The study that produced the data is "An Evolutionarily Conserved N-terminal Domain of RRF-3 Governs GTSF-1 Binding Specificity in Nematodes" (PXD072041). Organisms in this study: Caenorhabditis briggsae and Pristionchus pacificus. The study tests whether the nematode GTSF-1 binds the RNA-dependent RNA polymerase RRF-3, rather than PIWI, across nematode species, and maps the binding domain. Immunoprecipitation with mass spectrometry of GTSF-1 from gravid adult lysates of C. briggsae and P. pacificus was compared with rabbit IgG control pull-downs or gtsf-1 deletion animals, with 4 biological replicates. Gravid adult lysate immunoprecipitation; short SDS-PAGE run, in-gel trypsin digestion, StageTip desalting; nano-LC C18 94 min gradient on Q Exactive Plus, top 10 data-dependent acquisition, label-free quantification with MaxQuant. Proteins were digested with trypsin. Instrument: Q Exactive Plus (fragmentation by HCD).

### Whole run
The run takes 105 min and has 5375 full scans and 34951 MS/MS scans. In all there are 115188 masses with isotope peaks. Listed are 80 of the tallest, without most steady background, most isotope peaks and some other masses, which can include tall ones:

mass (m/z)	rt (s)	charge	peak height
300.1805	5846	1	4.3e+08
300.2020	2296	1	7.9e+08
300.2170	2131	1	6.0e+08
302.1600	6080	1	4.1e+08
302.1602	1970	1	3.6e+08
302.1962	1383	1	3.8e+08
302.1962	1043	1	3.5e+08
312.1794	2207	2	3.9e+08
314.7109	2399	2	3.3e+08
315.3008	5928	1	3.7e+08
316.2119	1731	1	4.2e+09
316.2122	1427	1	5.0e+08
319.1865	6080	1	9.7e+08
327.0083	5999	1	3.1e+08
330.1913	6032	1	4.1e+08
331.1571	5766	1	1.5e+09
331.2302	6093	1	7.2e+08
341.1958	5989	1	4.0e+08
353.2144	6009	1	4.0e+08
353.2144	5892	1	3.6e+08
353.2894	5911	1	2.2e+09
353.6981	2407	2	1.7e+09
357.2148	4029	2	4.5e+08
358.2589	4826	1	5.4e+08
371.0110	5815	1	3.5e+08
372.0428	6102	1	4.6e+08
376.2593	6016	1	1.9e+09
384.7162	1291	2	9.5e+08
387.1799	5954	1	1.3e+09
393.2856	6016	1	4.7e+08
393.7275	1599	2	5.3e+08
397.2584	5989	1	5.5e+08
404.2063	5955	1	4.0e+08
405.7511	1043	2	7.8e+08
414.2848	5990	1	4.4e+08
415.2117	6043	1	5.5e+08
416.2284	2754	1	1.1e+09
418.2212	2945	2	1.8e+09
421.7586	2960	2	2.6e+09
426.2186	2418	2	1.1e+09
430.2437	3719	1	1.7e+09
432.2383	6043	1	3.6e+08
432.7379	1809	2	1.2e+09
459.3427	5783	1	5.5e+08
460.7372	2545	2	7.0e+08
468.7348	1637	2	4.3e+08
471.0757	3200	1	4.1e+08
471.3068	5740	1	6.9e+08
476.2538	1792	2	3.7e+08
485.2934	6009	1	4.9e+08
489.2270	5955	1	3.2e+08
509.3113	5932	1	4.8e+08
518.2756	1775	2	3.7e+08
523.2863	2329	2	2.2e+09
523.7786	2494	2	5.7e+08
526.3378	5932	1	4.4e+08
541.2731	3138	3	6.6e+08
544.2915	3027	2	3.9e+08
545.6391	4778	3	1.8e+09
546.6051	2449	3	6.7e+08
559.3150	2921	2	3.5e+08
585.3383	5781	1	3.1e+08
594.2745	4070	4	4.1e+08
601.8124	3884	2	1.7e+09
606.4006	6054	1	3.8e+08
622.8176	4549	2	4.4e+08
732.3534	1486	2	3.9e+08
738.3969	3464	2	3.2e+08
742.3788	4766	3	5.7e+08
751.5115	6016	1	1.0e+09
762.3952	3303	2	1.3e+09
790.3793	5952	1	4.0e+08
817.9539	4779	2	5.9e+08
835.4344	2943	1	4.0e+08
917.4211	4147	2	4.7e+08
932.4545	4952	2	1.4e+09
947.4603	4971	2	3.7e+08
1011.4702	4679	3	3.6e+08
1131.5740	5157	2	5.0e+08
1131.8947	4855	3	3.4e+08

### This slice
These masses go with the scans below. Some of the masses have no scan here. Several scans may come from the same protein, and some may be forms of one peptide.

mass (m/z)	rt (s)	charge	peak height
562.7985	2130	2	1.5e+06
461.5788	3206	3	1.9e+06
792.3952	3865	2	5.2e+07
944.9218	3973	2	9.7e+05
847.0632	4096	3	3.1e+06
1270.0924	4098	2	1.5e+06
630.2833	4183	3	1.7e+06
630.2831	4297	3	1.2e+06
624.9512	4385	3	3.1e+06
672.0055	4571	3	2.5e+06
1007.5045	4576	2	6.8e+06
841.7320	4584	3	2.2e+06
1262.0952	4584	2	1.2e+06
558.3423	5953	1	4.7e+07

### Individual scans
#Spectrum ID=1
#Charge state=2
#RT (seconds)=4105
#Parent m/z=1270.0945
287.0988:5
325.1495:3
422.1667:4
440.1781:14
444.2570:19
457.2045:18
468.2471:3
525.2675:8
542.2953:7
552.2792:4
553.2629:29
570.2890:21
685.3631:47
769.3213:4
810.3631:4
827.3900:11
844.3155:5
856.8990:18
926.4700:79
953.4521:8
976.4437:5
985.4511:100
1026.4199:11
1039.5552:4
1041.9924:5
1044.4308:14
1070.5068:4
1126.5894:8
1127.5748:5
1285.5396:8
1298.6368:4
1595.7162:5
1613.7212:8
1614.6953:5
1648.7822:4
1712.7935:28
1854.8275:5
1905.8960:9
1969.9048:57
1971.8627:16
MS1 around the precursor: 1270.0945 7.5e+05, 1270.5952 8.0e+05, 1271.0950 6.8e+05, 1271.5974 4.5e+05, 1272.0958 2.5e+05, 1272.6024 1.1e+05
Top candidate: DGNLGIP(+15.99)GSP(+15.99)GPM(+15.99)GDSIP(+15.99)GAP(+15.99)GAP(+15.99)GVR [less likely, 30%]; else DGNLGIP(+15.99)GSP(+15.99)GP(+15.99)MGDSIP(+15.99)GAP(+15.99)GAP(+15.99)GVR [less likely, 5%]
Annotated peaks (top candidate): 287.0988 b3 | 440.1781 b5-NH3 | 444.2570 y4 | 457.2045 b5 | 542.2953 a6 | 552.2792 b6-H2O | 553.2629 b6-NH3 | 570.2890 b6 | 685.3631 y7 | 810.3631 b9-NH3 | 827.3900 b9 | 856.8990 y18^2+ | 926.4700 y10 | 953.4521 y21-CH4SO^2+ | 976.4437 y21-H2O^2+ | 985.4511 y21^2+ | 1039.5552 y11 | 1041.9924 y22^2+ | 1070.5068 y23^2+ | 1126.5894 y12 | 1298.6368 y14 | 1595.7162 b17-H2O | 1613.7212 b17 | 1712.7935 y18 | 1854.8275 b20 | 1905.8960 y21-CH4SO | 1969.9048 y21

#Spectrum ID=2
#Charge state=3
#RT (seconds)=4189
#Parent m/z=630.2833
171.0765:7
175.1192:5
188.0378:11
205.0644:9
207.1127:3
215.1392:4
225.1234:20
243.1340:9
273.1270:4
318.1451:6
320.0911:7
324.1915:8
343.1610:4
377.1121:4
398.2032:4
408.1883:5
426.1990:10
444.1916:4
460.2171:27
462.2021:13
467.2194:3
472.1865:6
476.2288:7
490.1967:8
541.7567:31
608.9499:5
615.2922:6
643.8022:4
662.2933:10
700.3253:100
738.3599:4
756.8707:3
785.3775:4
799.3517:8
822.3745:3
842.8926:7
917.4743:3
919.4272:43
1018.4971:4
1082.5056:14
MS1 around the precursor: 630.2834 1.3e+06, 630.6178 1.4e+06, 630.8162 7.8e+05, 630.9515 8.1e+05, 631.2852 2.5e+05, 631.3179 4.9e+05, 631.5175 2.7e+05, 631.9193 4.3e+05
Top candidate: GM(+15.99)DGLP(+15.99)GFP(+15.99)GLHGEP(+15.99)GMR [more likely than not, 65%]; else GM(+15.99)DGLP(+15.99)GFP(+15.99)GLHGEPGM(+15.99)R [less likely, 5%]
Annotated peaks (top candidate): 171.0765 internal P(+15.99)G | 175.1192 y1 | 205.0644 b2 | 318.1451 internal P(+15.99)GF | 320.0911 b3 | 377.1121 b4 | 426.1990 b5-CH4SO | 462.2021 a5 | 472.1865 b5-H2O | 476.2288 y4 | 490.1967 b5 | 541.7567 y10^2+ | 608.9499 precursor-CH4SO^3+ | 615.2922 y11^2+ | 643.8022 y12^2+ | 662.2933 y6 | 700.3253 y13^2+ | 756.8707 y14^2+ | 785.3775 y15^2+ | 799.3517 y7 | 842.8926 y16^2+ | 1082.5056 y10

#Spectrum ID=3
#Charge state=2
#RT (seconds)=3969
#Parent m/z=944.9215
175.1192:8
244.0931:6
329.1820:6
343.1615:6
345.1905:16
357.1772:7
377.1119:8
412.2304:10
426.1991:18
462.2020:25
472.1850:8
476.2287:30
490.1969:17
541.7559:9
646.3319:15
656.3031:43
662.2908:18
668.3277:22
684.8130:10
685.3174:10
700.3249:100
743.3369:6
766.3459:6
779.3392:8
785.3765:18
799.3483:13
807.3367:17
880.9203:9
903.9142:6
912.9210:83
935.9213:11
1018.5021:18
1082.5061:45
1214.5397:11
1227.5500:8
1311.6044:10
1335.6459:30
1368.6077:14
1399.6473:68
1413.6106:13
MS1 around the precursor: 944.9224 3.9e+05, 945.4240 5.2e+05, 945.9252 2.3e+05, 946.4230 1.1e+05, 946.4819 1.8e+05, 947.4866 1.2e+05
Top candidate: GM(+15.99)DGLP(+15.99)GFP(+15.99)GLHGEP(+15.99)GMR [less likely, 35%]; else GM(+15.99)DGLP(+15.99)GFP(+15.99)GLHGEPGM(+15.99)R [less likely, 5%]
Annotated peaks (top candidate): 175.1192 y1 | 377.1119 b4 | 426.1991 b5-CH4SO | 462.2020 a5 | 472.1850 b5-H2O | 476.2287 y4 | 490.1969 b5 | 541.7559 y10^2+ | 662.2908 y6 | 700.3249 y13^2+ | 743.3369 b8-CH4SO | 779.3392 a8 | 785.3765 y15^2+ | 799.3483 y7 | 807.3367 b8 | 912.9210 precursor-CH4SO^2+ | 935.9213 precursor-H2O^2+ | 1082.5061 y10 | 1227.5500 b12 | 1399.6473 y13 | 1413.6106 b14

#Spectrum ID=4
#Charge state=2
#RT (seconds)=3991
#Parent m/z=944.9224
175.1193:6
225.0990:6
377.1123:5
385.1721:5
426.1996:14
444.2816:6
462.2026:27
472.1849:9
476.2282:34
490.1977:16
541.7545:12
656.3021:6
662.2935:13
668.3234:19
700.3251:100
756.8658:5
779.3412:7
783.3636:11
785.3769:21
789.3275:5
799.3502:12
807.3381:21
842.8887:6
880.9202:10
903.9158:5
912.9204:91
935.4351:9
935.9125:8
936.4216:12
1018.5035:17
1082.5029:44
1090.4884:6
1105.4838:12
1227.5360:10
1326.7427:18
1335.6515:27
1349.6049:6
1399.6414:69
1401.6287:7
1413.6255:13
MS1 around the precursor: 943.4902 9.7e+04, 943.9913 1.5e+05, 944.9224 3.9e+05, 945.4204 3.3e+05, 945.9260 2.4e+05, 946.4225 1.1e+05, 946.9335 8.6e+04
Top candidate: GM(+15.99)DGLP(+15.99)GFP(+15.99)GLHGEP(+15.99)GMR [more likely than not, 65%]; else GM(+15.99)DGLP(+15.99)GFP(+15.99)GLHGEPGM(+15.99)R [less likely, 10%]
Annotated peaks (top candidate): 175.1193 y1 | 377.1123 b4 | 426.1996 b5-CH4SO | 462.2026 a5 | 472.1849 b5-H2O | 476.2282 y4 | 490.1977 b5 | 541.7545 y10^2+ | 662.2935 y6 | 700.3251 y13^2+ | 756.8658 y14^2+ | 779.3412 a8 | 785.3769 y15^2+ | 789.3275 b8-H2O | 799.3502 y7 | 807.3381 b8 | 842.8887 y16^2+ | 912.9204 precursor-CH4SO^2+ | 935.9125 precursor-H2O^2+ | 936.4216 precursor-H2O^2+ isotope | 1082.5029 y10 | 1090.4884 b11 | 1227.5360 b12 | 1349.6049 b14-CH4SO | 1399.6414 y13

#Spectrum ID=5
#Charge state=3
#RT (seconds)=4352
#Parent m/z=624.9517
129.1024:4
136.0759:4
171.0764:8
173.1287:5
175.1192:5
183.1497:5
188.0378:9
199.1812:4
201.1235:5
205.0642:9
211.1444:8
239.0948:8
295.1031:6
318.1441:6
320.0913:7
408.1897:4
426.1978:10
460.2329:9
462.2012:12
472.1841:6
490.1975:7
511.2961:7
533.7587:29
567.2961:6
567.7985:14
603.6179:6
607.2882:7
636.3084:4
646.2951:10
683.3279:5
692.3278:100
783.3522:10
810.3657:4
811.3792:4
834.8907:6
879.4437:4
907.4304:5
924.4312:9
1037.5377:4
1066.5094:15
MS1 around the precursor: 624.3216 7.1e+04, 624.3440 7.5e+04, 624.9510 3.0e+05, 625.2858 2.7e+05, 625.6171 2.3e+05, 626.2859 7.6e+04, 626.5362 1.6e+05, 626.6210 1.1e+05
Top candidate: GM(+15.99)DGLP(+15.99)GFP(+15.99)GLHGEPGMR [more likely than not, 75%]
Annotated peaks: 171.0764 internal P(+15.99)G | 175.1192 y1 | 205.0642 b2 | 318.1441 internal P(+15.99)GF | 320.0913 b3 | 426.1978 b5-CH4SO | 460.2329 y4 | 462.2012 a5 | 472.1841 b5-H2O | 490.1975 b5 | 533.7587 y10^2+ | 603.6179 precursor-CH4SO^3+ | 607.2882 y11^2+ | 646.2951 y6 | 683.3279 y13-H2O^2+ | 692.3278 y13^2+ | 783.3522 y7 | 834.8907 y16^2+ | 1066.5094 y10

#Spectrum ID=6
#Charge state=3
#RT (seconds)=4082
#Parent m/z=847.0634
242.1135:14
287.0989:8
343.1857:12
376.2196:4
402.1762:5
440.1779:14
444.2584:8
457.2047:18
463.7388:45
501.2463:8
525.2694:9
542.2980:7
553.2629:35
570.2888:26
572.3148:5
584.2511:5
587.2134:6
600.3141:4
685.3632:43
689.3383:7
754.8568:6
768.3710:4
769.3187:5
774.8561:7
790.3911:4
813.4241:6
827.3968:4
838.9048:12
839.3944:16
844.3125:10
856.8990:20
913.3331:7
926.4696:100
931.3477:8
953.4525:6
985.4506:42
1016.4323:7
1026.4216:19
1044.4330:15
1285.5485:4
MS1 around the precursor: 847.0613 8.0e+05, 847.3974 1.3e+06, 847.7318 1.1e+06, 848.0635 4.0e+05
Top candidate: DGNLGIP(+15.99)GSP(+15.99)GPM(+15.99)GDSIP(+15.99)GAP(+15.99)GAP(+15.99)GVR [less likely, 25%]; else DGNLGIP(+15.99)GSP(+15.99)GP(+15.99)MGDSIP(+15.99)GAP(+15.99)GAP(+15.99)GVR [less likely, 10%]
Annotated peaks (top candidate): 242.1135 internal P(+15.99)GA | 287.0989 b3 | 343.1857 y7^2+ | 440.1779 b5-NH3 | 444.2584 y4 | 457.2047 b5 | 463.7388 y10^2+ | 542.2980 a6 | 553.2629 b6-NH3 | 570.2888 b6 | 572.3148 y6 | 587.2134 internal P(+15.99)GPM(+15.99)GD | 685.3632 y7 | 813.4241 y9 | 827.3968 b9 | 856.8990 y18^2+ | 926.4696 y10 | 953.4525 y21-CH4SO^2+ | 985.4506 y21^2+

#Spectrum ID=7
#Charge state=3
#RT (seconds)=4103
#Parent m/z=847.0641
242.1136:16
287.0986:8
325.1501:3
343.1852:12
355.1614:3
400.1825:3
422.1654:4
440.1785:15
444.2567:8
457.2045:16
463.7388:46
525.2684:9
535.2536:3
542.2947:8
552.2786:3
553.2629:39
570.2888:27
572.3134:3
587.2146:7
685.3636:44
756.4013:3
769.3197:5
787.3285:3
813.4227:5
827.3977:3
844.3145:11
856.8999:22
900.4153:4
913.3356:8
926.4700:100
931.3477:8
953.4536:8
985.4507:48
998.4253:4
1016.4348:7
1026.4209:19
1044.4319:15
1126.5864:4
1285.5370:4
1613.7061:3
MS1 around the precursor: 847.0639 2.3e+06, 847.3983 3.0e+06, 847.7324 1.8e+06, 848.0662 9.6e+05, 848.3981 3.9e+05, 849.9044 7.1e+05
Top candidate: DGNLGIP(+15.99)GSP(+15.99)GPM(+15.99)GDSIP(+15.99)GAP(+15.99)GAP(+15.99)GVR [about even, 55%]; else DGNLGIP(+15.99)GSP(+15.99)GP(+15.99)MGDSIP(+15.99)GAP(+15.99)GAP(+15.99)GVR [less likely, 15%]
Annotated peaks (top candidate): 242.1136 internal P(+15.99)GA | 287.0986 b3 | 343.1852 y7^2+ | 355.1614 internal SP(+15.99)GP | 400.1825 b4 | 440.1785 b5-NH3 | 444.2567 y4 | 457.2045 b5 | 463.7388 y10^2+ | 542.2947 a6 | 552.2786 b6-H2O | 553.2629 b6-NH3 | 570.2888 b6 | 572.3134 y6 | 587.2146 internal P(+15.99)GPM(+15.99)GD | 685.3636 y7 | 756.4013 y8 | 813.4227 y9 | 827.3977 b9 | 856.8999 y18^2+ | 900.4153 y19^2+ | 926.4700 y10 | 953.4536 y21-CH4SO^2+ | 985.4507 y21^2+ | 1126.5864 y12 | 1613.7061 b17

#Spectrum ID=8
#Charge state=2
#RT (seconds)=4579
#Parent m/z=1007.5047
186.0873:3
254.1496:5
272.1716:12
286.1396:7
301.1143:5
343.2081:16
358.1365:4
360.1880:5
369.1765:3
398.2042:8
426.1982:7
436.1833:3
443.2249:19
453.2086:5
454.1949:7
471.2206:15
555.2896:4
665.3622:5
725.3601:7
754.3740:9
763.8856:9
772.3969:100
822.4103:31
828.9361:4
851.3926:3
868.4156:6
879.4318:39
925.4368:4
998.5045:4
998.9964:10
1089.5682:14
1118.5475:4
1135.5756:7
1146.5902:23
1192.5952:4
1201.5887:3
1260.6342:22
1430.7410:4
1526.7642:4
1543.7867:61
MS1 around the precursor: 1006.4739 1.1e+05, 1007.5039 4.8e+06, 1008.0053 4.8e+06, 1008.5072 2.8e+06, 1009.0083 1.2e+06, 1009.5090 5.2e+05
Top candidate: GQDGLP(+15.99)GLNGPIGPP(+15.99)GPDAPR [more likely than not, 75%]
Annotated peaks: 186.0873 b2 | 272.1716 y2 | 286.1396 internal DGL | 301.1143 b3 | 343.2081 y3 | 358.1365 b4 | 398.2042 internal P(+15.99)GLN | 443.2249 a5 | 453.2086 b5-H2O | 454.1949 b5-NH3 | 471.2206 b5 | 555.2896 y5 | 725.3601 y7 | 754.3740 b8 | 763.8856 y16-NH3^2+ | 772.3969 y16^2+ | 822.4103 y8 | 828.9361 y17^2+ | 851.3926 b9-NH3 | 868.4156 b9 | 879.4318 y9 | 925.4368 b10 | 998.5045 precursor-H2O^2+ | 998.9964 precursor-NH3^2+ | 1089.5682 y11 | 1118.5475 b12-NH3 | 1135.5756 b12 | 1146.5902 y12 | 1192.5952 b13 | 1260.6342 y13 | 1430.7410 y15 | 1526.7642 y16-NH3 | 1543.7867 y16

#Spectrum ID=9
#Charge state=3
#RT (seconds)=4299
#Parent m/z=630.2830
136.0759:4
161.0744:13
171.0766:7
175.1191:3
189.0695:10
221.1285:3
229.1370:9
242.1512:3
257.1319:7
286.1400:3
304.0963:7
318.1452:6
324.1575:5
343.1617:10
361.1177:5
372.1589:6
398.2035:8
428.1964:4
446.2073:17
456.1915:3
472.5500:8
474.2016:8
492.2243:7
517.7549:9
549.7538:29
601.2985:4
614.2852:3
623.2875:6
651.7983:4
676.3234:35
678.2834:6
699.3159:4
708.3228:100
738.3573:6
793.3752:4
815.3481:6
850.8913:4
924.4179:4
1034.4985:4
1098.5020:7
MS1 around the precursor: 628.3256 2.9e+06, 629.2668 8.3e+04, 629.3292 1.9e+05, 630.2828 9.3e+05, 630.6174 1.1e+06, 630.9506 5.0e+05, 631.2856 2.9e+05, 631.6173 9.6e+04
Top candidate: GMDGLP(+15.99)GFP(+15.99)GLHGEP(+15.99)GM(+15.99)R [more likely than not, 75%]
Annotated peaks: 161.0744 a2 | 171.0766 internal P(+15.99)G | 175.1191 y1 | 189.0695 b2 | 286.1400 internal DGL | 304.0963 b3 | 318.1452 internal P(+15.99)GF | 361.1177 b4 | 446.2073 a5 | 456.1915 b5-H2O | 474.2016 b5 | 492.2243 y4 | 517.7549 y10-CH4SO^2+ | 549.7538 y10^2+ | 601.2985 internal P(+15.99)GFP(+15.99)GL | 614.2852 y11-H2O^2+ | 623.2875 y11^2+ | 651.7983 y12^2+ | 676.3234 y13-CH4SO^2+ | 678.2834 y6 | 699.3159 b14^2+ | 708.3228 y13^2+ | 793.3752 y15^2+ | 815.3481 y7 | 850.8913 y16^2+ | 1034.4985 y10-CH4SO | 1098.5020 y10

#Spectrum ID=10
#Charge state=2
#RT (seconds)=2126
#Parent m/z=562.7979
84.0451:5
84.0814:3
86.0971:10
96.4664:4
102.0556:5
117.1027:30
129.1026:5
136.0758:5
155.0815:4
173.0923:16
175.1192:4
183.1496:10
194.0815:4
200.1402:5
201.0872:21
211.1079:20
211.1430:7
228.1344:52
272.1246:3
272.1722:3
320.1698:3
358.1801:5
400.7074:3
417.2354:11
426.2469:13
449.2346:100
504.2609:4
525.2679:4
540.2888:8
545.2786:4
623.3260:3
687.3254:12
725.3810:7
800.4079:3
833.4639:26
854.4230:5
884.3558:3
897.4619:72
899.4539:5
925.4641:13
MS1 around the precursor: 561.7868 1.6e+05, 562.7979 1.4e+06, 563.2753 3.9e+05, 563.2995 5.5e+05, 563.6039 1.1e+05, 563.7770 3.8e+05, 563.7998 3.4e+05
Top candidate: VQPIM(+15.99)NPPGR [almost certain, 99%]
Annotated peaks: 84.0451 imm(Q-NH3) | 86.0971 imm(L/I) | 155.0815 internal PG | 175.1192 y1 | 183.1496 internal PI-CO | 200.1402 a2 | 211.1079 b2-NH3 | 211.1430 internal PI | 228.1344 b2 | 358.1801 internal PIM(+15.99) | 400.7074 y7^2+ | 417.2354 y8-CH4SO^2+ | 426.2469 y4 | 449.2346 y8^2+ | 540.2888 y5 | 623.3260 y6-CH4SO | 687.3254 y6 | 800.4079 y7 | 833.4639 y8-CH4SO | 897.4619 y8
Probably mixed in: AEAESLYQSK [z=2] - 201.0872 b2 | 272.1246 b3 | 525.2679 y4 | 725.3810 y6 | 854.4230 y7 | 925.4641 y8

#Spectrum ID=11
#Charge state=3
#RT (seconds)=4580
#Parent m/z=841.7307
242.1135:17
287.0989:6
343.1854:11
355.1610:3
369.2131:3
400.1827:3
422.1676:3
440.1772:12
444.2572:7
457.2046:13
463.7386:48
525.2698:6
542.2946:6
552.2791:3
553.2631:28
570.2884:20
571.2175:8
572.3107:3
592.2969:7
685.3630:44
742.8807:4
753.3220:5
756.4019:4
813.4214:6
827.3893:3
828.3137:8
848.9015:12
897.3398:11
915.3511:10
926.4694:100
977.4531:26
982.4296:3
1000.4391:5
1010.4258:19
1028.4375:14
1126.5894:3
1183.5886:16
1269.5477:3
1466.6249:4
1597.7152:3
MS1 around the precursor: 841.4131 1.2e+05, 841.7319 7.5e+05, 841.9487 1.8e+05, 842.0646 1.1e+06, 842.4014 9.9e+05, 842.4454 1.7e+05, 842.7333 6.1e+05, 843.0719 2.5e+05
Top candidate: DGNLGIP(+15.99)GSP(+15.99)GPMGDSIP(+15.99)GAP(+15.99)GAP(+15.99)GVR [less likely, 30%]; else DGNLGIP(+15.99)GSPGPM(+15.99)GDSIP(+15.99)GAP(+15.99)GAP(+15.99)GVR [less likely, 5%]
Annotated peaks (top candidate): 242.1135 internal P(+15.99)GA | 287.0989 b3 | 343.1854 y7^2+ | 355.1610 internal SP(+15.99)GP | 400.1827 b4 | 440.1772 b5-NH3 | 444.2572 y4 | 457.2046 b5 | 463.7386 y10^2+ | 542.2946 a6 | 552.2791 b6-H2O | 553.2631 b6-NH3 | 570.2884 b6 | 571.2175 internal P(+15.99)GPMGD | 572.3107 y6 | 685.3630 y7 | 756.4019 y8 | 813.4214 y9 | 827.3893 b9 | 848.9015 y18^2+ | 926.4694 y10 | 977.4531 y21^2+ | 1126.5894 y12 | 1466.6249 b16-H2O | 1597.7152 b17

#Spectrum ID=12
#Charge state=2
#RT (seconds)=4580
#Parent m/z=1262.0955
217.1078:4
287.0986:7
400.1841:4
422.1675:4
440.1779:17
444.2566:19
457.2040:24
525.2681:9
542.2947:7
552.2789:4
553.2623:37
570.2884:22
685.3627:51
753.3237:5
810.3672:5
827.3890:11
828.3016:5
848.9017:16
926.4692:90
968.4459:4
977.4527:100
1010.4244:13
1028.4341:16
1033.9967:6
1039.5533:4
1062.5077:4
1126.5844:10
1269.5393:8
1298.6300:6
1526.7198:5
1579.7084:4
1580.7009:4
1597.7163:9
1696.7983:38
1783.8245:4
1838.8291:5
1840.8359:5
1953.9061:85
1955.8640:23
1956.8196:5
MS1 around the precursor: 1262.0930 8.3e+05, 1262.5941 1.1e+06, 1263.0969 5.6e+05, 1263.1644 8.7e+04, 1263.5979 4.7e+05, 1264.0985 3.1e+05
Top candidate: DGNLGIP(+15.99)GSP(+15.99)GPMGDSIP(+15.99)GAP(+15.99)GAP(+15.99)GVR [more likely than not, 75%]
Annotated peaks: 287.0986 b3 | 400.1841 b4 | 440.1779 b5-NH3 | 444.2566 y4 | 457.2040 b5 | 542.2947 a6 | 552.2789 b6-H2O | 553.2623 b6-NH3 | 570.2884 b6 | 685.3627 y7 | 810.3672 b9-NH3 | 827.3890 b9 | 848.9017 y18^2+ | 926.4692 y10 | 968.4459 y21-H2O^2+ | 977.4527 y21^2+ | 1033.9967 y22^2+ | 1039.5533 y11 | 1062.5077 y23^2+ | 1126.5844 y12 | 1298.6300 y14 | 1526.7198 y16 | 1579.7084 b17-H2O | 1580.7009 b17-NH3 | 1597.7163 b17 | 1696.7983 y18 | 1783.8245 y19 | 1838.8291 b20 | 1840.8359 y20 | 1953.9061 y21

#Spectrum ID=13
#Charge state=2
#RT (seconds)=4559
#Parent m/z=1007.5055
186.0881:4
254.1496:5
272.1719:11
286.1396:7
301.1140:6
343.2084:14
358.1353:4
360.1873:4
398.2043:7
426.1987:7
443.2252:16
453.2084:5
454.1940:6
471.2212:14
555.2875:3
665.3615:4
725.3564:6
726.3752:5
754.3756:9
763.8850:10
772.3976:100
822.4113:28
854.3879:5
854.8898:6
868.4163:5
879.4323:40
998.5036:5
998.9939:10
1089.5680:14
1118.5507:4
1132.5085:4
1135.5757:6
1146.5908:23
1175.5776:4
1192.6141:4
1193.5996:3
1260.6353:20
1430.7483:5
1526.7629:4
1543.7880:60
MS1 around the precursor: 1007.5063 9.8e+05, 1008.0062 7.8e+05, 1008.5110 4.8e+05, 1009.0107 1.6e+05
Top candidate: GQDGLP(+15.99)GLNGPIGPP(+15.99)GPDAPR [more likely than not, 75%]
Annotated peaks: 186.0881 b2 | 272.1719 y2 | 286.1396 internal DGL | 301.1140 b3 | 343.2084 y3 | 358.1353 b4 | 398.2043 internal P(+15.99)GLN | 443.2252 a5 | 453.2084 b5-H2O | 454.1940 b5-NH3 | 471.2212 b5 | 555.2875 y5 | 725.3564 y7 | 726.3752 a8 | 754.3756 b8 | 763.8850 y16-NH3^2+ | 772.3976 y16^2+ | 822.4113 y8 | 868.4163 b9 | 879.4323 y9 | 998.5036 precursor-H2O^2+ | 998.9939 precursor-NH3^2+ | 1089.5680 y11 | 1118.5507 b12-NH3 | 1135.5757 b12 | 1146.5908 y12 | 1175.5776 b13-NH3 | 1260.6353 y13 | 1430.7483 y15 | 1526.7629 y16-NH3 | 1543.7880 y16

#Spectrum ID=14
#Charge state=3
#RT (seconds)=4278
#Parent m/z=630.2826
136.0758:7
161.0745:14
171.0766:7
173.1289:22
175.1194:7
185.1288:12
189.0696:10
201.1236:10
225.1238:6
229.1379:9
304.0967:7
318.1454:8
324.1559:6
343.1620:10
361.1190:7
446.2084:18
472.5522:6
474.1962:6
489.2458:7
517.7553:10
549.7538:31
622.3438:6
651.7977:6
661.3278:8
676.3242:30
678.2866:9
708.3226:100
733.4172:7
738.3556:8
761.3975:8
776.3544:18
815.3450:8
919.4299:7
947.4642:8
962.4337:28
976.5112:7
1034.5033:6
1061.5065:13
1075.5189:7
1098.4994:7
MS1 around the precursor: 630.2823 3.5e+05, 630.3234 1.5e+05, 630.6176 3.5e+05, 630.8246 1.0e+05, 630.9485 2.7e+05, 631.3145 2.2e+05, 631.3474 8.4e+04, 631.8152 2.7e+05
Top candidate: GMDGLP(+15.99)GFP(+15.99)GLHGEP(+15.99)GM(+15.99)R [more likely than not, 75%]
Annotated peaks: 161.0745 a2 | 171.0766 internal P(+15.99)G | 175.1194 y1 | 189.0696 b2 | 304.0967 b3 | 318.1454 internal P(+15.99)GF | 361.1190 b4 | 446.2084 a5 | 474.1962 b5 | 517.7553 y10-CH4SO^2+ | 549.7538 y10^2+ | 651.7977 y12^2+ | 676.3242 y13-CH4SO^2+ | 678.2866 y6 | 708.3226 y13^2+ | 815.3450 y7 | 1034.5033 y10-CH4SO | 1098.4994 y10

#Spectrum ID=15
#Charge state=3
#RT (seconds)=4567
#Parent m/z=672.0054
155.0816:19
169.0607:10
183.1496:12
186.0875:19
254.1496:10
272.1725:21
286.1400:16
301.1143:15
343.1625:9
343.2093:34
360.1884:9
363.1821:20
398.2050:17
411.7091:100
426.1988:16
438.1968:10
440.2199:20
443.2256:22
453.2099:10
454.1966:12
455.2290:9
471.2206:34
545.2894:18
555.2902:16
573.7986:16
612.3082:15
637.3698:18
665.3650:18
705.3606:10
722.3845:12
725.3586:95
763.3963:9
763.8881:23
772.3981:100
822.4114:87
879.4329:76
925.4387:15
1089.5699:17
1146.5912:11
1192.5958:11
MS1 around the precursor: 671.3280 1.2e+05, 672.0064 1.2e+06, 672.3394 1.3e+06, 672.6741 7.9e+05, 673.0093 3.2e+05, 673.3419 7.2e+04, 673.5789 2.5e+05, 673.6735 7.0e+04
Top candidate: GQDGLP(+15.99)GLNGPIGPP(+15.99)GPDAPR [more likely than not, 70%]
Annotated peaks: 155.0816 internal GP | 169.0607 b2-NH3 | 186.0875 b2 | 272.1725 y2 | 286.1400 internal DGL | 301.1143 b3 | 343.2093 y3 | 363.1821 y7^2+ | 398.2050 internal P(+15.99)GLN | 411.7091 y8^2+ | 440.2199 y9^2+ | 443.2256 a5 | 453.2099 b5-H2O | 454.1966 b5-NH3 | 455.2290 internal P(+15.99)GLNG | 471.2206 b5 | 545.2894 y11^2+ | 555.2902 y5 | 573.7986 y12^2+ | 612.3082 y6 | 725.3586 y7 | 763.3963 y16-H2O^2+ | 763.8881 y16-NH3^2+ | 772.3981 y16^2+ | 822.4114 y8 | 879.4329 y9 | 925.4387 b10 | 1089.5699 y11 | 1146.5912 y12 | 1192.5958 b13

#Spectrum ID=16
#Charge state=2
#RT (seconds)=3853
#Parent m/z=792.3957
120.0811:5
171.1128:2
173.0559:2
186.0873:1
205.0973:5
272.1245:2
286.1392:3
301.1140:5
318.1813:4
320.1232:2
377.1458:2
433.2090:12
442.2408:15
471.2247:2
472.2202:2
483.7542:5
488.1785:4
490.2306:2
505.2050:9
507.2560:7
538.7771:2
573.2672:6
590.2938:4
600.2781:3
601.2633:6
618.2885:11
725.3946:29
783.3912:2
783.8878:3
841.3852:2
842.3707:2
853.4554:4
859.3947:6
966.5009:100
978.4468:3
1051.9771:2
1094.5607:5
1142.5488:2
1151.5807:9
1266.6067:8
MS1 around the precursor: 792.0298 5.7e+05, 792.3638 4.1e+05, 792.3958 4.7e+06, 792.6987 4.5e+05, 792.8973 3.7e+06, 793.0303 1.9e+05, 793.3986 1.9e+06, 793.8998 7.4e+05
Top candidate: FGIDGQP(+15.99)GAP(+15.99)GLP(+15.99)GPR [more likely than not, 70%]
Annotated peaks: 120.0811 imm(F) | 171.1128 internal GI | 173.0559 internal DG | 186.0873 internal GQ | 205.0973 b2 | 286.1392 internal GID | 301.1140 internal DGQ | 318.1813 b3 | 433.2090 b4 | 442.2408 y4 | 472.2202 b5-H2O | 483.7542 y10^2+ | 490.2306 b5 | 590.2938 a6 | 600.2781 b6-H2O | 601.2633 b6-NH3 | 618.2885 b6 | 725.3946 y7 | 783.3912 precursor-H2O^2+ | 783.8878 precursor-NH3^2+ | 841.3852 b9-H2O | 842.3707 b9-NH3 | 853.4554 y9 | 859.3947 b9 | 966.5009 y10 | 1094.5607 y11 | 1142.5488 b12 | 1151.5807 y12 | 1266.6067 y13

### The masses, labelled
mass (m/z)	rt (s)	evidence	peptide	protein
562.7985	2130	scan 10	VQPIM(+15.99)NPPGR	Emb-9 (A0A2A6BQ56)
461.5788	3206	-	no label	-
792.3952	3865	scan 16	FGIDGQP(+15.99)GAP(+15.99)GLP(+15.99)GPR (uncertain)	Emb-9 (A0A2A6BQ56), if the peptide is right
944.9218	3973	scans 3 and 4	GM(+15.99)DGLP(+15.99)GFP(+15.99)GLHGEP(+15.99)GMR (uncertain)	Emb-9 (A0A2A6BQ56), if the peptide is right
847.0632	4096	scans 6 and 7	DGNLGIP(+15.99)GSP(+15.99)GPM(+15.99)GDSIP(+15.99)GAP(+15.99)GAP(+15.99)GVR (uncertain)	Emb-9 (A0A2A6BQ56), if the peptide is right
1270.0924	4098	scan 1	DGNLGIP(+15.99)GSP(+15.99)GPM(+15.99)GDSIP(+15.99)GAP(+15.99)GAP(+15.99)GVR (only a guess)	Emb-9 (A0A2A6BQ56), if the peptide is right
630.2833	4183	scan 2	GM(+15.99)DGLP(+15.99)GFP(+15.99)GLHGEP(+15.99)GMR (uncertain)	Emb-9 (A0A2A6BQ56), if the peptide is right
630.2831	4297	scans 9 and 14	GMDGLP(+15.99)GFP(+15.99)GLHGEP(+15.99)GM(+15.99)R (uncertain)	Emb-9 (A0A2A6BQ56), if the peptide is right
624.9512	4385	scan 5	GM(+15.99)DGLP(+15.99)GFP(+15.99)GLHGEPGMR (uncertain)	Emb-9 (A0A2A6BQ56), if the peptide is right
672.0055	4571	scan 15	GQDGLP(+15.99)GLNGPIGPP(+15.99)GPDAPR (uncertain)	Emb-9 (A0A2A6BQ56), if the peptide is right
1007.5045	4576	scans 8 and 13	GQDGLP(+15.99)GLNGPIGPP(+15.99)GPDAPR (uncertain)	Emb-9 (A0A2A6BQ56), if the peptide is right
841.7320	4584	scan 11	DGNLGIP(+15.99)GSP(+15.99)GPMGDSIP(+15.99)GAP(+15.99)GAP(+15.99)GVR (only a guess)	Emb-9 (A0A2A6BQ56), if the peptide is right
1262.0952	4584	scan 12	DGNLGIP(+15.99)GSP(+15.99)GPMGDSIP(+15.99)GAP(+15.99)GAP(+15.99)GVR (uncertain)	Emb-9 (A0A2A6BQ56), if the peptide is right
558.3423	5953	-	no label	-